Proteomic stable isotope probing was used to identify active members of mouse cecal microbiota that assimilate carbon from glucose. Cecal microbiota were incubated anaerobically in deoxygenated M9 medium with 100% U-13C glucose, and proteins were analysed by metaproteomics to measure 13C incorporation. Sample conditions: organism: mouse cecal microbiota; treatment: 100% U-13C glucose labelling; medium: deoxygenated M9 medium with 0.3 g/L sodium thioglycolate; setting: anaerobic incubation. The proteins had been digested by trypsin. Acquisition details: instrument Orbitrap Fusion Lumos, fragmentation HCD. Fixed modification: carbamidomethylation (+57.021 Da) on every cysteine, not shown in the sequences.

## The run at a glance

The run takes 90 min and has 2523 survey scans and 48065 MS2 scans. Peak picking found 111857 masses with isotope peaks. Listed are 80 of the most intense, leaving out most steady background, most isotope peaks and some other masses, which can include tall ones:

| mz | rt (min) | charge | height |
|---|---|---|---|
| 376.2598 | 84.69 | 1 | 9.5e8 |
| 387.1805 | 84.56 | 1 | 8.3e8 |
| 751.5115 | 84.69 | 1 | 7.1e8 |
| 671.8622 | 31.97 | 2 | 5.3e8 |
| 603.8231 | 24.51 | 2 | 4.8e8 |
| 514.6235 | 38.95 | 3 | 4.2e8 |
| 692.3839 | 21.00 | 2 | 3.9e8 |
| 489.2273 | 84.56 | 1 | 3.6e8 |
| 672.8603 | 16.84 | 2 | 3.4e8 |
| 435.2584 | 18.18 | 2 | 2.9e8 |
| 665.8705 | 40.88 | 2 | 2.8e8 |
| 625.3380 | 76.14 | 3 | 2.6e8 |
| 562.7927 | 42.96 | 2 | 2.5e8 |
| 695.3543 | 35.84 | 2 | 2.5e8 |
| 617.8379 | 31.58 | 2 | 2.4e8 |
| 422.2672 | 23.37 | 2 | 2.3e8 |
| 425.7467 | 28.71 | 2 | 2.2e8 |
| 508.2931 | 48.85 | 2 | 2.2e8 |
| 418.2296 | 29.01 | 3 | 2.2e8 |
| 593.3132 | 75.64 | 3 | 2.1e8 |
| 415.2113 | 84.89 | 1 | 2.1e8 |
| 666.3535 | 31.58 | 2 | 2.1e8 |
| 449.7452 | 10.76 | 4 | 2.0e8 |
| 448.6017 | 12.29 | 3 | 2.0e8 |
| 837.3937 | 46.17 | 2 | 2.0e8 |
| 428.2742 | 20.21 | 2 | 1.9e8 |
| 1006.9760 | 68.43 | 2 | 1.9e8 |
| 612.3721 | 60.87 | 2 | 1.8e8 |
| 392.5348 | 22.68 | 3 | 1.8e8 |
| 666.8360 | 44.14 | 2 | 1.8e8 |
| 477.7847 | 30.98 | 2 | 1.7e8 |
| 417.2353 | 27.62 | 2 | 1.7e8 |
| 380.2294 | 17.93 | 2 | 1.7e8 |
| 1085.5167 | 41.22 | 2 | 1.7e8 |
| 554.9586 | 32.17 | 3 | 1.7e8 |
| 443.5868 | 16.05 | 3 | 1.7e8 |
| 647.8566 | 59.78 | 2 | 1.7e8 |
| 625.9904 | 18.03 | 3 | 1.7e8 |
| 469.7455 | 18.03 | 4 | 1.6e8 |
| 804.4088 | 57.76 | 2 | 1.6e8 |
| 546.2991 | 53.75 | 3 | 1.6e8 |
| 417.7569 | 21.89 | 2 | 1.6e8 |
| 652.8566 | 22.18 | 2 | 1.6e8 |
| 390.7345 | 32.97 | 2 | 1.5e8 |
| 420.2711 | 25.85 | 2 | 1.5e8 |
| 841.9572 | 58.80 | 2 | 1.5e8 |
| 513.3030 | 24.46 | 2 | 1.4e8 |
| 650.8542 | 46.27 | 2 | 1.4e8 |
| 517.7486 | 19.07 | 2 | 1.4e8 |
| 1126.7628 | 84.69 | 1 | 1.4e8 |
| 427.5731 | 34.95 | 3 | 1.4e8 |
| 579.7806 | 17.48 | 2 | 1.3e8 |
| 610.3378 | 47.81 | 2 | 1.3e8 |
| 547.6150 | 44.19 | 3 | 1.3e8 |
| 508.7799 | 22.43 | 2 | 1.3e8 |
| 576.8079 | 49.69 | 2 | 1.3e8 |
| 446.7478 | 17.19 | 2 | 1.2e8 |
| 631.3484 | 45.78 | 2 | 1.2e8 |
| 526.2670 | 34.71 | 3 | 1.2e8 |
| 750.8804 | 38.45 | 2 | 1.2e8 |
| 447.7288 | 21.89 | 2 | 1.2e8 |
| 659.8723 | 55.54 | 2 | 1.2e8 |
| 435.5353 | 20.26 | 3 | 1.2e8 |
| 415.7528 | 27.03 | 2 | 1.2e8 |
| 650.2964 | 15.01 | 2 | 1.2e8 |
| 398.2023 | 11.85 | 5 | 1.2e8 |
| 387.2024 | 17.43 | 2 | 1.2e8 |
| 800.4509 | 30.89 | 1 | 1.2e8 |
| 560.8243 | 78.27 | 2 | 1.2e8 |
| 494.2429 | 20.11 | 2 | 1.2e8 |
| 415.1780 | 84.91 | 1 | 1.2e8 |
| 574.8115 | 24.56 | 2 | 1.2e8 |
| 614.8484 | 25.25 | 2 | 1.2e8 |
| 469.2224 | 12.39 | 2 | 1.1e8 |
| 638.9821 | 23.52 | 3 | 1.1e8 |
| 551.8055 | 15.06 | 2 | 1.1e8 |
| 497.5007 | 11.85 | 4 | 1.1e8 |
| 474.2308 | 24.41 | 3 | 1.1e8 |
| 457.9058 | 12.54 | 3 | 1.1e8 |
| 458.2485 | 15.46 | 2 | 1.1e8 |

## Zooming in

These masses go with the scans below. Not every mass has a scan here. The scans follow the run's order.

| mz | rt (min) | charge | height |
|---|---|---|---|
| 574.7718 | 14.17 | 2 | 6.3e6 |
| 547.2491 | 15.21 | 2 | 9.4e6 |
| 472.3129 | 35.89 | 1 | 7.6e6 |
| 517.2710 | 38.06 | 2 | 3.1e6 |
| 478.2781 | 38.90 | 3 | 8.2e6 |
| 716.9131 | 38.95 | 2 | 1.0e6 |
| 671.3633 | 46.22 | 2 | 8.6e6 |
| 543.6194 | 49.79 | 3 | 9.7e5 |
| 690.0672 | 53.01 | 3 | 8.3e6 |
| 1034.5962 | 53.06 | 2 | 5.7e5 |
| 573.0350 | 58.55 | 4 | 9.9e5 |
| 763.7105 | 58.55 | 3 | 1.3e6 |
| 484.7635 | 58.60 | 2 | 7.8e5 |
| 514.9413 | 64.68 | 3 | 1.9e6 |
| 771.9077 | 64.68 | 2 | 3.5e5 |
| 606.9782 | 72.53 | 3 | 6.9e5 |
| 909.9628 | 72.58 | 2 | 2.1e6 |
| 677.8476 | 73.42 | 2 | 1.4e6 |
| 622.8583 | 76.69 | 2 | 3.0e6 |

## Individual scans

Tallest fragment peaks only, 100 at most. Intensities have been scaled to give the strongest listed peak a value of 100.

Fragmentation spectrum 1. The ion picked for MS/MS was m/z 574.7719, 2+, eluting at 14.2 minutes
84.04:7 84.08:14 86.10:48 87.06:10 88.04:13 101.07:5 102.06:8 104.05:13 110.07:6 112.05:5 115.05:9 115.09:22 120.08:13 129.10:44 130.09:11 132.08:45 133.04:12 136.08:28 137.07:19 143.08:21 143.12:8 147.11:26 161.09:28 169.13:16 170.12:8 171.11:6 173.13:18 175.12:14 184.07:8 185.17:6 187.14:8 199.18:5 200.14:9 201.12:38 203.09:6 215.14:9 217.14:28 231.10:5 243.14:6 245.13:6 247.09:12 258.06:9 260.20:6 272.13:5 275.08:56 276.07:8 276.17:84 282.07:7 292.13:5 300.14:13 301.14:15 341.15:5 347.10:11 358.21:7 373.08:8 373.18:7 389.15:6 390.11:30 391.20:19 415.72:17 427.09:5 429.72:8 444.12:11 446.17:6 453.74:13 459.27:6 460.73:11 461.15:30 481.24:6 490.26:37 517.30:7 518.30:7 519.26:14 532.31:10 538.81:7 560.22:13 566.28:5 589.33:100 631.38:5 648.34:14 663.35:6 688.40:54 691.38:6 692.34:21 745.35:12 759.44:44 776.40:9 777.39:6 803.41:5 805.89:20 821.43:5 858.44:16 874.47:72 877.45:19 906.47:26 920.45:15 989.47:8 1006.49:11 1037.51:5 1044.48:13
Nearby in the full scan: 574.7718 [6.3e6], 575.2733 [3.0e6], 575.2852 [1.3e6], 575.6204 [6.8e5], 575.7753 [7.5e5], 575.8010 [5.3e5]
Candidates, best first: {"NCDAVVVDTR": 0.99}
Peak assignments: 589.33 (y5) | 276.17 (y2) | 874.47 (y8) | 275.08 (b2) | 688.40 (y6) | 759.44 (y7) | 490.26 (y4) | 461.15 (b4) | 390.11 (b3) | 391.20 (y3) | 175.12 (y1) | 88.04 (immonium D) | 560.22 (b5) | 247.09 (a2) | 133.04 (immonium C(cam)) | 347.10 (CDA internal) | 444.12 (b4-NH3) | 87.06 (a1) | 258.06 (b2-NH3) | 373.08 (b3-NH3) | 446.17 (CDAV internal)

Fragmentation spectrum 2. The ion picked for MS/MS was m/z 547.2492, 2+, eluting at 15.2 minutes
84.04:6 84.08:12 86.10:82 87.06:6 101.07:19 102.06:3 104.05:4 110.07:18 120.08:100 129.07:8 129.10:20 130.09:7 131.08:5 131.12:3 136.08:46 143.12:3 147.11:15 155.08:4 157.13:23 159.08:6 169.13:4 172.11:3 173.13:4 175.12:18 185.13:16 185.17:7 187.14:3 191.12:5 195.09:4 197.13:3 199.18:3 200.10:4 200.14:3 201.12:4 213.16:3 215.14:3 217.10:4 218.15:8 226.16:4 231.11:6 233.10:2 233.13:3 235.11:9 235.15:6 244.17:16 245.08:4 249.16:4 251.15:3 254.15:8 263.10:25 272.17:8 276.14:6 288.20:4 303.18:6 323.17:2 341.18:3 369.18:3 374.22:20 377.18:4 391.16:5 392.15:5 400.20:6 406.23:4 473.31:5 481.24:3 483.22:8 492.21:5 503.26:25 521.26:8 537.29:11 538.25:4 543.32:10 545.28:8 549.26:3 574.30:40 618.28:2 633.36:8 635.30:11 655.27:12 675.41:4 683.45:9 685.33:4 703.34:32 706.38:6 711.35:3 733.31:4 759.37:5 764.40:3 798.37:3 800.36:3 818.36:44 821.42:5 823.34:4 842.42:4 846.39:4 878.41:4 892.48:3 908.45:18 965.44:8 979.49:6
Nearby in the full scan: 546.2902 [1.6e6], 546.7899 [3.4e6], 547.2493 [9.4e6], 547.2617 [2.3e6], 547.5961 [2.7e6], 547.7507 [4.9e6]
Candidates, best first: {"GAFDEAEAQR": 0.99}
Peak assignments: 120.08 (immonium F) | 818.36 (y7) | 574.30 (y5) | 703.34 (y6) | 503.26 (y4) | 374.22 (y3) | 101.07 (a2) | 175.12 (y1) | 129.07 (b2) | 965.44 (y8) | 483.22 (y8++) | 84.04 (immonium E-H2O) | 303.18 (y2) | 276.14 (b3) | 392.15 (FDE internal) | 391.16 (b4) | 538.25 (parent-H2O++) | 685.33 (y6-H2O) | 102.06 (immonium E) | 800.36 (y7-H2O)

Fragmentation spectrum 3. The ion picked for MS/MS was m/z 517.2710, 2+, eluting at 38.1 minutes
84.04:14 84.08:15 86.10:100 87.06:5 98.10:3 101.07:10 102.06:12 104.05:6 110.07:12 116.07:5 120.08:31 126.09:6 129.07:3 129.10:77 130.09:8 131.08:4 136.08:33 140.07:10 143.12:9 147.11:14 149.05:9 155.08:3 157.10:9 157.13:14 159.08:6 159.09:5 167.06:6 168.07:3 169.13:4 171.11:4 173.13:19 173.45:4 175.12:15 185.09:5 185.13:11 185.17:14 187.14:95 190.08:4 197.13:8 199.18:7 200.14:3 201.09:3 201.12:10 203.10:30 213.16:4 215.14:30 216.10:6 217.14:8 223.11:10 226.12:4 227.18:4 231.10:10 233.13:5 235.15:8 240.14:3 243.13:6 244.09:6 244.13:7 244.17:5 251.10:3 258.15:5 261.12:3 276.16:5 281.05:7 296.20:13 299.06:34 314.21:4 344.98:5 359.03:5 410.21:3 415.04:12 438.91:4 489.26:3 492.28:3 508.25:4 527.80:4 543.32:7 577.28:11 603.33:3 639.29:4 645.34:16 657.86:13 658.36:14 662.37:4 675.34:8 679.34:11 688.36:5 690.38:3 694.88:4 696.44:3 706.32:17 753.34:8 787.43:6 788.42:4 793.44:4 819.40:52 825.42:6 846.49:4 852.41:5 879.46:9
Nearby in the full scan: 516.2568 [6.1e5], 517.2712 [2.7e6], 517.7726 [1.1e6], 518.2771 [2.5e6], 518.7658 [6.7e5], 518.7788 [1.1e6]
Candidates, best first: {"TILECLER": 0.95}
Peak assignments: 86.10 (immonium L/I) | 187.14 (a2) | 819.40 (y6) | 215.14 (b2) | 706.32 (y5) | 175.12 (y1) | 84.04 (immonium E-H2O) | 102.06 (immonium E) | 577.28 (y4) | 197.13 (b2-H2O) | 410.21 (y6++)

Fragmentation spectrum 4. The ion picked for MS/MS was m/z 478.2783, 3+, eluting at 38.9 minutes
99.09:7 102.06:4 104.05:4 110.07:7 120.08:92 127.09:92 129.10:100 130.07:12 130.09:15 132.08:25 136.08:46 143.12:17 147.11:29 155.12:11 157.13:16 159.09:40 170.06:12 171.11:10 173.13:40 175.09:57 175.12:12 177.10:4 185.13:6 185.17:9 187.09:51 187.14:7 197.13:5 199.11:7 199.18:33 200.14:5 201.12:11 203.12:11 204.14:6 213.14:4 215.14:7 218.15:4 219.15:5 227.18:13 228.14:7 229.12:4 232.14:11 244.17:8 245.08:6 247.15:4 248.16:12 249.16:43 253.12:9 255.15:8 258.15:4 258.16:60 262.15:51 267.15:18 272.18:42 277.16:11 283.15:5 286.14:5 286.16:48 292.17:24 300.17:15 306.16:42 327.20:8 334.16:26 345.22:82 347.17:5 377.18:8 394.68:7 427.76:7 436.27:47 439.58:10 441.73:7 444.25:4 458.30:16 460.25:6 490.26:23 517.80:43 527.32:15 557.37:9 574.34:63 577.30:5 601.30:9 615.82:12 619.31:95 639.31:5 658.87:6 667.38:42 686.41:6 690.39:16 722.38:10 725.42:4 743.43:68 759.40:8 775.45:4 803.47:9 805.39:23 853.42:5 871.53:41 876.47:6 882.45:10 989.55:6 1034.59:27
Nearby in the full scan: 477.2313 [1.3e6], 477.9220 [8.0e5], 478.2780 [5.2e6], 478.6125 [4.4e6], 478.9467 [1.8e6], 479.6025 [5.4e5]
Candidates, best first: {"VWIYKGEVLPTK": 0.99}
Peak assignments: 129.10 (y1-H2O) | 345.22 (y3) | 743.43 (y7) | 574.34 (y10++) | 258.16 (a2) | 286.16 (b2) | 436.27 (y8++) | 136.08 (immonium Y) | 517.80 (y9++) | 667.38 (y11++) | 871.53 (y8) | 159.09 (immonium W) | 147.11 (y1) | 1034.59 (y9) | 458.30 (y4) | 130.09 (y1-NH3) | 248.16 (y2) | 557.37 (y5) | 327.20 (y3-H2O) | 427.76 (y8-NH3++) | 686.41 (y6) | 658.87 (y11-NH3++) | 876.47 (b7) | 286.14 (GEV internal) | 102.06 (immonium E) | 725.42 (y7-H2O)

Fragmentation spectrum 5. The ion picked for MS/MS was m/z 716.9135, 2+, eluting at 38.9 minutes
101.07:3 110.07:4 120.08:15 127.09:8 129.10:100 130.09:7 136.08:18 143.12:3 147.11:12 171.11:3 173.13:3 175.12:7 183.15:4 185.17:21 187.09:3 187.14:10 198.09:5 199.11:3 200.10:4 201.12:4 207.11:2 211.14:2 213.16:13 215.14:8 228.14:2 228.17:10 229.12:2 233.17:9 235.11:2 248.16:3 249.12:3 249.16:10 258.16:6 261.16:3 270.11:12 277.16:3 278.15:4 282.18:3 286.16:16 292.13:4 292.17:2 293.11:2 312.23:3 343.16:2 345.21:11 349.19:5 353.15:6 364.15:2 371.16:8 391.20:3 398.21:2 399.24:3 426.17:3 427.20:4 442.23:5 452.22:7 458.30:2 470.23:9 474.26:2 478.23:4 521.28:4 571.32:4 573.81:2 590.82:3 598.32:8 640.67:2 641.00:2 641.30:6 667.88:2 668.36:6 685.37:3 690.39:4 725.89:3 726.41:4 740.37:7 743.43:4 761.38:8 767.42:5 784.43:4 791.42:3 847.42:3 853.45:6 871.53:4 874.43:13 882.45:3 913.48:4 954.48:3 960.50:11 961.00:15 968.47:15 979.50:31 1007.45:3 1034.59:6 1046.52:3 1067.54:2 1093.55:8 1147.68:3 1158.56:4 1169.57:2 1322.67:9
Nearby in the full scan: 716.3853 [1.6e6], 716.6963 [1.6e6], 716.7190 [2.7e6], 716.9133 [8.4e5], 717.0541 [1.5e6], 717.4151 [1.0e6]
The same neutral mass as scan 4, at another charge and at about the same time. Recurring here: that scan's b2, y1, y2, y3, y4, y7, y8 and y9.
Candidates, best first: {"VWIYKGEVLPTK": 0.99}
Peak assignments: 129.10 (y1-H2O) | 136.08 (immonium Y) | 286.16 (b2) | 147.11 (y1) | 345.21 (y3) | 130.09 (y1-NH3) | 1034.59 (y9) | 258.16 (a2) | 743.43 (y7) | 871.53 (y8) | 1147.68 (y10) | 399.24 (b3) | 248.16 (y2) | 458.30 (y4)
Probable second peptide in the scan: YINMEVNPGIER/2 at m/z 717.86, with 175.12 (y1) | 277.16 (b2) | 391.20 (b3) | 571.32 (y5) | 685.37 (y6) | 784.43 (y7) | 913.48 (y8) | 1158.56 (y10)

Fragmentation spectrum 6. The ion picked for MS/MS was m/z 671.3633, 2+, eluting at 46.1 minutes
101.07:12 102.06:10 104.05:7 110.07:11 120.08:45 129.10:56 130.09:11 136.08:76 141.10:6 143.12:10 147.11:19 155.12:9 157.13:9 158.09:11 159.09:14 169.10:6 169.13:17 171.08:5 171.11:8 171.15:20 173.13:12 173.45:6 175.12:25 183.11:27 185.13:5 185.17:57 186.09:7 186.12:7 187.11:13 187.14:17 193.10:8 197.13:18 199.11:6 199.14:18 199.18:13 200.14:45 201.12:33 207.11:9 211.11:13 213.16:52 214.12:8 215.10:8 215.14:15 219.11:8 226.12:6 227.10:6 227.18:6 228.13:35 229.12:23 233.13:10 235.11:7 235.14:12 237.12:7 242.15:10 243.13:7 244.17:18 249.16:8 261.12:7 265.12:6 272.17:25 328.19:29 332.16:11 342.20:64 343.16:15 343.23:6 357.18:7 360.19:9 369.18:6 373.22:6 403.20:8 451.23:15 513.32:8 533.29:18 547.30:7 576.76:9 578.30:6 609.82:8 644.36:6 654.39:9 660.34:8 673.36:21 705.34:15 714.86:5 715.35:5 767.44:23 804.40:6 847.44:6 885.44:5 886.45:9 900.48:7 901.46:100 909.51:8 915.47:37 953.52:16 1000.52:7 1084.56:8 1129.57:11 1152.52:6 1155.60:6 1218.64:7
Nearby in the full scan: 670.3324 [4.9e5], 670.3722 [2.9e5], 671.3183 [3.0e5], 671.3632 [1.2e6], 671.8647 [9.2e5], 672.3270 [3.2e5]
Candidates, best first: {"IVEVPVGDGMIGR": 0.99}
Peak assignments: 901.46 (y9) | 342.20 (b3) | 185.17 (a2) | 213.16 (b2) | 328.19 (VEV internal) | 175.12 (y1) | 533.29 (y5) | 451.23 (y9++) | 705.34 (y7) | 1129.57 (y11) | 158.09 (y1-NH3) | 102.06 (immonium E) | 1000.52 (y10) | 104.05 (immonium M) | 804.40 (y8) | 369.18 (PVGD internal)

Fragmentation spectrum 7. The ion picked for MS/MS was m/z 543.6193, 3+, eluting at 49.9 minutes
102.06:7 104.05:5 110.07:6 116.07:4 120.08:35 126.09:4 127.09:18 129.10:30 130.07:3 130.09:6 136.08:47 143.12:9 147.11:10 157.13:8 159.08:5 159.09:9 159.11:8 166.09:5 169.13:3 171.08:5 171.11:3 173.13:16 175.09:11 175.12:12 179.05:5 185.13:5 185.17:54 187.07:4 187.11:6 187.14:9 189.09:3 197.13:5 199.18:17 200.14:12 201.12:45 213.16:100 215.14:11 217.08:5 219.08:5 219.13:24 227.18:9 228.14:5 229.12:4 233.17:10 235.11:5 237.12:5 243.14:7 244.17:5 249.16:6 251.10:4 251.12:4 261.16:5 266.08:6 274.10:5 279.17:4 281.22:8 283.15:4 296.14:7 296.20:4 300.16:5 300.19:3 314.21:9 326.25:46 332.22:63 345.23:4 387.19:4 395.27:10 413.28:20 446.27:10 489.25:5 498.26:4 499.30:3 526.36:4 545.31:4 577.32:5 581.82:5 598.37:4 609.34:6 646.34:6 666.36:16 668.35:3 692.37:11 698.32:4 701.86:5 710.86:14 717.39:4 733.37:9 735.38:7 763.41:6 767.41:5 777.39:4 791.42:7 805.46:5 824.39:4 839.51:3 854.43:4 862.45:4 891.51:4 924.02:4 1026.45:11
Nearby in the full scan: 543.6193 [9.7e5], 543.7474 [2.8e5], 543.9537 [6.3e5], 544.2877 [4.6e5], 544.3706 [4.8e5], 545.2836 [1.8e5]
Candidates, best first: {"KWYVVDATGYTLGR": 0.90}
Peak assignments: 136.08 (immonium Y) | 666.36 (y6) | 175.12 (y1) | 446.27 (y4) | 159.09 (immonium W) | 791.42 (b6) | 609.34 (y5) | 763.41 (a6) | 767.41 (y7) | 577.32 (b4) | 345.23 (y3) | 862.45 (b7)

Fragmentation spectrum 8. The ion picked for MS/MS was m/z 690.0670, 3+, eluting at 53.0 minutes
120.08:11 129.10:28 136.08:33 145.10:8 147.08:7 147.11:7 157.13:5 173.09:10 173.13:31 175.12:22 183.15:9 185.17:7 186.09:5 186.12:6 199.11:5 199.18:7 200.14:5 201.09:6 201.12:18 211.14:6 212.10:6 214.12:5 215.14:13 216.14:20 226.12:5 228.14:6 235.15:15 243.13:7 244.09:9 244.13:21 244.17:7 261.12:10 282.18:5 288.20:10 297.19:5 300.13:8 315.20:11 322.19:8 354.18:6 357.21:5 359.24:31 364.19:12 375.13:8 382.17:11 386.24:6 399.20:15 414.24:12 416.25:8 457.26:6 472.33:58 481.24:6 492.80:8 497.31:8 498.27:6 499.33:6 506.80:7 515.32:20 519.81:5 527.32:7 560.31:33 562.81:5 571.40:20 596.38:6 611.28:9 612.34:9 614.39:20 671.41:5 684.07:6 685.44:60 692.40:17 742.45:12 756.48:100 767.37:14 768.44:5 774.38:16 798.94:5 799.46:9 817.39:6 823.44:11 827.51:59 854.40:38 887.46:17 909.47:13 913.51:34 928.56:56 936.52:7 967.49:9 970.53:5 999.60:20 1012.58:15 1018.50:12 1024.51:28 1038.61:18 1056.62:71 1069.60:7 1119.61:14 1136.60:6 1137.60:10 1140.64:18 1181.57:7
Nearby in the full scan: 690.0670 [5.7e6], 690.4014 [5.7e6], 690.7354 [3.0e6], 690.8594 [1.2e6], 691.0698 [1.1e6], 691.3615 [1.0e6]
Candidates, best first: {"SKVTVVGAGNVGATAANVIALR": 0.99}
Peak assignments: 756.48 (y7) | 1056.62 (y11) | 685.44 (y6) | 827.51 (y8) | 472.33 (y4) | 928.56 (y9) | 913.51 (b10) | 173.13 (VT-CO internal) | 359.24 (y3) | 175.12 (y1) | 244.13 (ATA internal) | 999.60 (y10) | 216.14 (b2) | 571.40 (y5) | 614.39 (b6) | 515.32 (b5) | 1038.61 (y11-H2O) | 201.12 (VT internal) | 1140.64 (b13) | 1012.58 (b11) | 742.45 (b8) | 315.20 (b3) | 288.20 (y2) | 173.09 (AT internal) | 612.34 (b14-H2O++) | 497.31 (b5-H2O) | 145.10 (AT-CO internal) | 416.25 (b4) | 300.13 (GAGN internal) | 1069.60 (b12) | 506.80 (b11++) | 186.12 (NV-CO internal) | 228.14 (VGA internal) | 596.38 (b6-H2O) | 684.07 (parent-H2O+++) | 457.26 (b10++) | 297.19 (b3-H2O) | 798.94 (b18++) | 357.21 (TVVG internal) | 519.81 (y11-H2O++) | 186.09 (AN internal) | 768.44 (y17-H2O++) | 671.41 (b7) | 226.12 (ATA-H2O internal) | 214.12 (NV internal) | 199.11 (b2-NH3)

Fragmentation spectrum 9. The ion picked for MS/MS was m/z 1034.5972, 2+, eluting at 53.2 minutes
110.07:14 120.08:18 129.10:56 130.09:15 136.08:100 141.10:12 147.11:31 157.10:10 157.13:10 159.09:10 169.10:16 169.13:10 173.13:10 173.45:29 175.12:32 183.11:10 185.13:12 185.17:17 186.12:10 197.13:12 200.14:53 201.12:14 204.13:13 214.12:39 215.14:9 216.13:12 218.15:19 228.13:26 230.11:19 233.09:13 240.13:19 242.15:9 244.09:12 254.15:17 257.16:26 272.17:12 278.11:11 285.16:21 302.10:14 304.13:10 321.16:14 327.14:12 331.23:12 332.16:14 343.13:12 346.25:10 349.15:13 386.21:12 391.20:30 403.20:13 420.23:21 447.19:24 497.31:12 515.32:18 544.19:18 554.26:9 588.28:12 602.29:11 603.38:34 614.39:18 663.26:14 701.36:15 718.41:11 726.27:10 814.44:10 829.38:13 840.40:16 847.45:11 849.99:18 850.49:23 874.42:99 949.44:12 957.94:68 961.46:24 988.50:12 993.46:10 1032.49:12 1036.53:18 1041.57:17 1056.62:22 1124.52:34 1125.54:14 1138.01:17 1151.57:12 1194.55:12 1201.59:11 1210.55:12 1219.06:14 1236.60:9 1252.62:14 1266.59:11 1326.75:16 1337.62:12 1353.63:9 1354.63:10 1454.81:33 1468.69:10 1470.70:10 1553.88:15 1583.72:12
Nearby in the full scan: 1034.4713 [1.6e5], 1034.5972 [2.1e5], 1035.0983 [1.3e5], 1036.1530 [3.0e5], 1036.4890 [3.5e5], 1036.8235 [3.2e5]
The same neutral mass as scan 8, at another charge and at about the same time. Recurring here: that scan's b2, b5, b6, y1 and y11.
Candidates, best first: {"SKVTVVGAGNVGATAANVIALR": 0.90}
Peak assignments: 1454.81 (y16) | 175.12 (y1) | 1056.62 (y11) | 515.32 (b5) | 614.39 (b6) | 1326.75 (y14) | 1553.88 (y17) | 497.31 (b5-H2O) | 216.13 (b2)

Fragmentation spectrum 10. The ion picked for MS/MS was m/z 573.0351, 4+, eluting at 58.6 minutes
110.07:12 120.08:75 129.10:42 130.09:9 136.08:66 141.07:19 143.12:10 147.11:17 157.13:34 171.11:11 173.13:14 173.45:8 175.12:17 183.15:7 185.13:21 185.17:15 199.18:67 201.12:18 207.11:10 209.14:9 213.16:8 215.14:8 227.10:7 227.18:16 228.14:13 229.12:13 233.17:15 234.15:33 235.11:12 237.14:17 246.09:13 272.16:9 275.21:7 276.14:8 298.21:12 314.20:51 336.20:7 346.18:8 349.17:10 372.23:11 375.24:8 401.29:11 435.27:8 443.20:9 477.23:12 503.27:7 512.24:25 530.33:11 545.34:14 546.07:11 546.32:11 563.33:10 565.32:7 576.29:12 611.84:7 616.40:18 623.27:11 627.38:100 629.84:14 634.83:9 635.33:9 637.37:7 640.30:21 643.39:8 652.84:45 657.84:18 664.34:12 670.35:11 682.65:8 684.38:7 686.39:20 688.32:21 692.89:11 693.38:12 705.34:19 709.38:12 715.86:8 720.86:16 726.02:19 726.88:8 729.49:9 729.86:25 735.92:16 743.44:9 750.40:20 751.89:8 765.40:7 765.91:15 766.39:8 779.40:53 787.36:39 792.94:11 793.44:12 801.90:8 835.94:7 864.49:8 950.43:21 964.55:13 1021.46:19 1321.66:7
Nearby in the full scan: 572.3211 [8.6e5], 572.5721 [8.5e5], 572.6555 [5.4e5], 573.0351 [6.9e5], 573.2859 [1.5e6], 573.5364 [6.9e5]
Candidates, best first: {"IIGDHTDKFIQAYFQYDSK": 0.99}
Peak assignments: 120.08 (immonium F) | 199.18 (a2) | 136.08 (immonium Y) | 129.10 (y1-H2O) | 787.36 (y6) | 234.15 (y2) | 512.24 (y4) | 950.43 (y7) | 640.30 (y5) | 688.32 (y17+++) | 705.34 (y11++) | 726.02 (y18+++) | 1021.46 (y8) | 147.11 (y1) | 227.18 (b2) | 110.07 (immonium H) | 670.35 (b12++) | 623.27 (y5-NH3) | 349.17 (y3) | 130.09 (y1-NH3) | 751.89 (b13++)

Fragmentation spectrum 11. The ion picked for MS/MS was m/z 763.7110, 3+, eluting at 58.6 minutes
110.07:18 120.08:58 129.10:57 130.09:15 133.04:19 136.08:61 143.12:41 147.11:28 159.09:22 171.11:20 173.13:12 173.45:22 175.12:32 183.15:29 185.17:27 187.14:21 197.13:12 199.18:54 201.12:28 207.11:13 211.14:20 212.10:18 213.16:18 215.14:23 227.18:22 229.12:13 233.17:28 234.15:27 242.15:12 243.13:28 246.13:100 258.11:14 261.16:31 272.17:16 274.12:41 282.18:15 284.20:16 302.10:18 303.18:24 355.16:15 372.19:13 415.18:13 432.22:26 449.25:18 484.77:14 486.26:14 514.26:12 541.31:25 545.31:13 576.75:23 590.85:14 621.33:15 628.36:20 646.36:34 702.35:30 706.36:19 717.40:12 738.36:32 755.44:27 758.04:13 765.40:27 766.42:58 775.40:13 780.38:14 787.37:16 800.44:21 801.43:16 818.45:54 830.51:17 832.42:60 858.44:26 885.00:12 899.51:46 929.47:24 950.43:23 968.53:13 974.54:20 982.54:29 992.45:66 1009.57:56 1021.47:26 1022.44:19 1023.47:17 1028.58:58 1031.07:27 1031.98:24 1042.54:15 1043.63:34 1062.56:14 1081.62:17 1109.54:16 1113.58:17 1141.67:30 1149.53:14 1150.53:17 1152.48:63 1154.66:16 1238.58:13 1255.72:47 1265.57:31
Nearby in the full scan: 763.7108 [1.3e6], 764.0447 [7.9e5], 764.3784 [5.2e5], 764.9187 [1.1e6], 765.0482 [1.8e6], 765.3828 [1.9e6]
The same neutral mass as scan 10, at another charge and at about the same time. Shared peaks include scan 10's b2, y1, y2, y6, y7 and y8.
Candidates, best first: {"IIGDHTDKFIQAYFQYDSK": 0.99}
Peak assignments: 136.08 (immonium Y) | 120.08 (immonium F) | 129.10 (y1-H2O) | 199.18 (a2) | 147.11 (y1) | 234.15 (y2) | 1021.47 (y8) | 432.22 (b8-NH3++) | 1031.98 (y17++) | 950.43 (y7) | 227.18 (b2) | 110.07 (immonium H) | 1150.53 (y9 iso1) | 1023.47 (y17-NH3++) | 787.37 (y6) | 284.20 (b3) | 130.09 (y1-NH3) | 1149.53 (y9) | 758.04 (parent-NH3+++)

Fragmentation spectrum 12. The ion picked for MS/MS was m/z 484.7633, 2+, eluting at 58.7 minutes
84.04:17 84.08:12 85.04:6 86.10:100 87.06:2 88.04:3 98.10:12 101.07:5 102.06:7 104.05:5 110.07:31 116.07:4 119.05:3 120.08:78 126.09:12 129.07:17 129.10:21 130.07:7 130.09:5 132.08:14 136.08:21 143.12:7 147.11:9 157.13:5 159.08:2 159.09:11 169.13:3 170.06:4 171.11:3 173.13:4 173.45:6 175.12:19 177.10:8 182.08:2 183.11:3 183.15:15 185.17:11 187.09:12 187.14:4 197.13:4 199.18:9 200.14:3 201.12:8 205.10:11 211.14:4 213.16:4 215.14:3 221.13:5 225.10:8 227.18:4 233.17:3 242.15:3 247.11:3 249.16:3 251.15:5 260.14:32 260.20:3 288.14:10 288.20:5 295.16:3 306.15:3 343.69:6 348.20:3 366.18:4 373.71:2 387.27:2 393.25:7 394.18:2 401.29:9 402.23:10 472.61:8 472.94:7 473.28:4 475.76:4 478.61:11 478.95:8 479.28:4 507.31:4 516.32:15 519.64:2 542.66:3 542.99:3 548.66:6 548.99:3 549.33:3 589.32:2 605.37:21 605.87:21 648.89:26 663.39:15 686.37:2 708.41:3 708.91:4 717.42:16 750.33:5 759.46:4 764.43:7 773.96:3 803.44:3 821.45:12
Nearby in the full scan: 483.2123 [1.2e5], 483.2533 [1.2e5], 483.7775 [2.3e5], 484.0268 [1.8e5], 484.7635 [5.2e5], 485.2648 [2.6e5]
Candidates, best first: {"FGTFDLLR": 0.99}
Peak assignments: 86.10 (immonium L/I) | 120.08 (immonium F) | 175.12 (y1) | 516.32 (y4) | 663.39 (y5) | 187.09 (b2-H2O) | 821.45 (y7) | 205.10 (b2) | 402.23 (y7-H2O++) | 288.14 (b3-H2O) | 401.29 (y3) | 177.10 (a2) | 764.43 (y6) | 288.20 (y2) | 475.76 (parent-H2O++) | 803.44 (y7-H2O) | 306.15 (b3) | 88.04 (immonium D) | 373.71 (y6-H2O++)

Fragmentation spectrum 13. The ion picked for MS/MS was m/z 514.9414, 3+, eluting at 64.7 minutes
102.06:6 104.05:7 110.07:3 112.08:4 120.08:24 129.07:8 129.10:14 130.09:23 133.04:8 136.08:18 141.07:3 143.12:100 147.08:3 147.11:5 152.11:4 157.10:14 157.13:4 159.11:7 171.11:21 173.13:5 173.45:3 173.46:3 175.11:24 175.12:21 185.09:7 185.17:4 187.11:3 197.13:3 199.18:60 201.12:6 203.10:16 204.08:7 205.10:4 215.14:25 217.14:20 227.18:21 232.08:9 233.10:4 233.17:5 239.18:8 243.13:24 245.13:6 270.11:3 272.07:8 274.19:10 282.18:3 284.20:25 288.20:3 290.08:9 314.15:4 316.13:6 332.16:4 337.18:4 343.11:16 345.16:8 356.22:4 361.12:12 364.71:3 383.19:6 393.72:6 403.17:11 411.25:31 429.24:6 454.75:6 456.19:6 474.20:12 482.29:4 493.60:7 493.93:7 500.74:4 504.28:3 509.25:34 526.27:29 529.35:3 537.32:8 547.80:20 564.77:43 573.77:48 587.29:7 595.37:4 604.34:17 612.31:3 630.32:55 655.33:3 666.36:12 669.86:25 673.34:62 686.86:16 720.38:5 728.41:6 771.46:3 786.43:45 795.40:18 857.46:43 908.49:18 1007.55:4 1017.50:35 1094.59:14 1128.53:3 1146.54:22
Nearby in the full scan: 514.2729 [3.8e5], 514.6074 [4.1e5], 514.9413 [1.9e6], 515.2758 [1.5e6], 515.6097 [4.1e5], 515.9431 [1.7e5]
Candidates, best first: {"GLIIECALFDHVR": 0.99}
Peak assignments: 143.12 (a2) | 673.34 (y5) | 199.18 (LI-CO internal) | 630.32 (y10++) | 573.77 (y9++) | 786.43 (y6) | 564.77 (y9-H2O++) | 857.46 (y7) | 1017.50 (y8) | 509.25 (y8++) | 411.25 (y3) | 526.27 (y4) | 284.20 (b3) | 215.14 (IE-CO internal) | 120.08 (immonium F) | 243.13 (IE internal) | 1146.54 (y9) | 171.11 (b2) | 227.18 (LI internal) | 175.12 (y1) | 343.11 (ECA-H2O internal) | 686.86 (y11++) | 474.20 (IECA internal) | 361.12 (ECA internal) | 403.17 (IEC internal) | 274.19 (y2) | 232.08 (CA internal) | 290.08 (EC internal) | 133.04 (immonium C(cam)) | 345.16 (CAL internal) | 272.07 (EC-H2O internal) | 204.08 (CA-CO internal) | 393.72 (y6++) | 102.06 (immonium E) | 429.24 (y7++) | 356.22 (IIE internal) | 337.18 (y5++) | 500.74 (y8-NH3++) | 110.07 (immonium H) | 1128.53 (y9-H2O) | 655.33 (y5-H2O)
Probable second peptide in the scan: TTMISVLEESFRK/3 at m/z 514.27, with 147.11 (y1) | 203.10 (b2) | 537.32 (y4) | 666.36 (y5) | 795.40 (y6) | 908.49 (y7) | 1007.55 (y8) | 1094.59 (y9)

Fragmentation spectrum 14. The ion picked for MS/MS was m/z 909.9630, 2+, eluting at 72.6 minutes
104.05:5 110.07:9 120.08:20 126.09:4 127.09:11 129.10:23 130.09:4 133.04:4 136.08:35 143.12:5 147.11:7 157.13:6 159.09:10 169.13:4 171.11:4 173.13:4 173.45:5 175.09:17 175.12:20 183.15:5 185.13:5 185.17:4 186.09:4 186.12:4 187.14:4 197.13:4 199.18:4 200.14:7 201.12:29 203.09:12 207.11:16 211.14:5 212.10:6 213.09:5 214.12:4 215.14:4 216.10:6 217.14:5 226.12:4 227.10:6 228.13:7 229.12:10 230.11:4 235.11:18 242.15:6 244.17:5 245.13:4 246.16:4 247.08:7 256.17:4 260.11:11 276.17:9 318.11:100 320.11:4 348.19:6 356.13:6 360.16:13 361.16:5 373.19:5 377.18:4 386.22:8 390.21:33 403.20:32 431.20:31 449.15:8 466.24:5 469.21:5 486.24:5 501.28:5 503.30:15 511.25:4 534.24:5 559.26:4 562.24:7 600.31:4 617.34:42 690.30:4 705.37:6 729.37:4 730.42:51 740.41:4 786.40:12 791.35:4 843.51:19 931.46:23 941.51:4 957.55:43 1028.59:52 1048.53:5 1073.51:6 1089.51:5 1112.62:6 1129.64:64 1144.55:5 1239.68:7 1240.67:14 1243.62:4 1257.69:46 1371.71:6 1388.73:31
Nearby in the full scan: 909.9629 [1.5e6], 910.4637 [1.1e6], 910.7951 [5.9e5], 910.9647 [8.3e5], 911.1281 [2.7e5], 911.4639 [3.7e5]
Candidates, best first: {"AMDIMQTANILNINTR": 0.99}
Peak assignments: 318.11 (b3) | 1129.64 (y10) | 1028.59 (y9) | 730.42 (y6) | 1257.69 (y11) | 957.55 (y8) | 617.34 (y5) | 390.21 (y3) | 403.20 (a4) | 431.20 (b4) | 1388.73 (y12) | 201.12 (DI-CO internal) | 175.12 (y1) | 843.51 (y7) | 175.09 (a2) | 503.30 (y4) | 1240.67 (y11-NH3) | 360.16 (MDI internal) | 203.09 (b2) | 260.11 (MQ internal) | 229.12 (DI internal) | 276.17 (y2) | 562.24 (b5) | 247.08 (MD internal) | 228.13 (NI internal) | 1239.68 (y11-H2O) | 200.14 (NI-CO internal) | 1371.71 (y12-NH3) | 212.10 (QT-H2O internal) | 1112.62 (y10-NH3) | 216.10 (NT internal) | 217.14 (IM-CO internal) | 1089.51 (b10) | 361.16 (MQT internal) | 104.05 (immonium M) | 534.24 (a5) | 373.19 (y3-NH3) | 230.11 (QT internal) | 245.13 (IM internal) | 791.35 (b7) | 600.31 (y5-NH3) | 186.09 (AN internal) | 690.30 (b6)

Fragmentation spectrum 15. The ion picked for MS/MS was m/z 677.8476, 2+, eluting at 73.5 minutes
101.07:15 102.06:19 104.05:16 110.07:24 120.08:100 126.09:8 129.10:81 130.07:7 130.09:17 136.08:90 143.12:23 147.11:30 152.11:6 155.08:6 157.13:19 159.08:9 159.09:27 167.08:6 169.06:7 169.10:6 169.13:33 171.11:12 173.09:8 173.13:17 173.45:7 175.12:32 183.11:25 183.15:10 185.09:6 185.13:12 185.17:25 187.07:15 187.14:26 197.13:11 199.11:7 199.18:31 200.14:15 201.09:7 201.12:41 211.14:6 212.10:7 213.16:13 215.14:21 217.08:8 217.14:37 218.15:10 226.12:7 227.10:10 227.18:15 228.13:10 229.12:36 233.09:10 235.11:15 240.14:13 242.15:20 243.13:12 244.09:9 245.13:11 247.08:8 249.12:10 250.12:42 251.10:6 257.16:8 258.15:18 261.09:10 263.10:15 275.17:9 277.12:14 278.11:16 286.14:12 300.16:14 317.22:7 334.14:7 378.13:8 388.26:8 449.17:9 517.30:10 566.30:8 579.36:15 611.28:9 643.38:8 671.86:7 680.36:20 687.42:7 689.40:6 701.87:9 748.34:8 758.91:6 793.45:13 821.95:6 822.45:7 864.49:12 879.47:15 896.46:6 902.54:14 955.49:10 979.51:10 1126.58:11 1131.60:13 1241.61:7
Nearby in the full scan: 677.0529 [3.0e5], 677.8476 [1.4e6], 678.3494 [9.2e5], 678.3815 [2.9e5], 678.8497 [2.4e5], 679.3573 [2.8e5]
Candidates, best first: {"IDFDALYAEVAK": 0.99}
Peak assignments: 120.08 (immonium F) | 136.08 (immonium Y) | 129.10 (y1-H2O) | 201.12 (a2) | 229.12 (b2) | 147.11 (y1) | 680.36 (y6) | 102.06 (immonium E) | 130.09 (y1-NH3) | 200.14 (y2-H2O) | 300.16 (DAL internal) | 793.45 (y7) | 864.49 (y8) | 1126.58 (y10) | 218.15 (y2) | 517.30 (y5) | 979.51 (y9) | 449.17 (DFDA internal) | 378.13 (DFD internal) | 334.14 (FDA internal) | 317.22 (y3) | 1241.61 (y11)

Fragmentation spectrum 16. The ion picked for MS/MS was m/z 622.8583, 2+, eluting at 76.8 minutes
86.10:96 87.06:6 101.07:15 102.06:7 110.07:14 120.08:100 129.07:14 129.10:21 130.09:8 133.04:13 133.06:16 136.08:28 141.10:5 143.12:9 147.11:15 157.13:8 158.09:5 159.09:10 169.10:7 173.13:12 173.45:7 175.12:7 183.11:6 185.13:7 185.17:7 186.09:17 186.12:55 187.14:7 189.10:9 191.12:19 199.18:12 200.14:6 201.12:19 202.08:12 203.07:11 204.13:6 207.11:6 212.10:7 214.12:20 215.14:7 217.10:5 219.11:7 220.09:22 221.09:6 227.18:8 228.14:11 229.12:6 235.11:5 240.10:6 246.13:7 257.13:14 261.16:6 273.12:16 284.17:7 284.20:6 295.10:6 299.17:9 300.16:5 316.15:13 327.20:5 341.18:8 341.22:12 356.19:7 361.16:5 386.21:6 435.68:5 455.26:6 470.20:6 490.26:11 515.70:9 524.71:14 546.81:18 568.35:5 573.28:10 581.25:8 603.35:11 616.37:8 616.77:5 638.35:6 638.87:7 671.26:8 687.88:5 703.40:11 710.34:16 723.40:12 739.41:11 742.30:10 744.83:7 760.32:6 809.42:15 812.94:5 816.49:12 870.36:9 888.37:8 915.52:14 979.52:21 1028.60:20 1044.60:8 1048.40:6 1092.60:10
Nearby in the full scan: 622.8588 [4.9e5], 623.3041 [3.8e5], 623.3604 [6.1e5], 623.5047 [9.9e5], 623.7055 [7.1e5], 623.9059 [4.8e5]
Candidates, best first: {"NVIDAIVAEIGK selected as M+3": 0.45, "something unlisted": 0.55}
Peak assignments: 86.10 (immonium L/I) | 186.12 (a2) | 129.10 (y1-H2O) | 214.12 (b2) | 1028.60 (y10) | 147.11 (y1) | 915.52 (y9) | 130.09 (y1-NH3) | 616.37 (y6) | 102.06 (immonium E) | 87.06 (a1) | 204.13 (y2) | 284.20 (AIV internal) | 327.20 (b3) | 300.16 (IDA internal)

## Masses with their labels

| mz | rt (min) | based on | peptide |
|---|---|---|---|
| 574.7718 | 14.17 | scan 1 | NCDAVVVDTR |
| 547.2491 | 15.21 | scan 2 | GAFDEAEAQR |
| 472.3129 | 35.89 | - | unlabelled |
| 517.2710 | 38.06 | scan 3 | TILECLER |
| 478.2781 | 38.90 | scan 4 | VWIYKGEVLPTK |
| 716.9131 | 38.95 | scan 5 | VWIYKGEVLPTK |
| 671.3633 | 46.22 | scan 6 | IVEVPVGDGMIGR |
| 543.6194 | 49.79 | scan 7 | KWYVVDATGYTLGR |
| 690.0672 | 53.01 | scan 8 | SKVTVVGAGNVGATAANVIALR |
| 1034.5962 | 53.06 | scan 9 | SKVTVVGAGNVGATAANVIALR |
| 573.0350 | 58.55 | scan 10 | IIGDHTDKFIQAYFQYDSK |
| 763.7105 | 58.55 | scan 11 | IIGDHTDKFIQAYFQYDSK |
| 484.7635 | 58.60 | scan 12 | FGTFDLLR |
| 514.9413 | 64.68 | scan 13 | GLIIECALFDHVR |
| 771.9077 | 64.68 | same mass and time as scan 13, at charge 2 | GLIIECALFDHVR |
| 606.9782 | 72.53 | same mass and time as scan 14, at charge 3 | AMDIMQTANILNINTR |
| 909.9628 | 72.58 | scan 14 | AMDIMQTANILNINTR |
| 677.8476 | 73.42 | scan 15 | IDFDALYAEVAK |
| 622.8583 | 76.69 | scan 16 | NVIDAIVAEIGK selected as M+3 (only a guess) |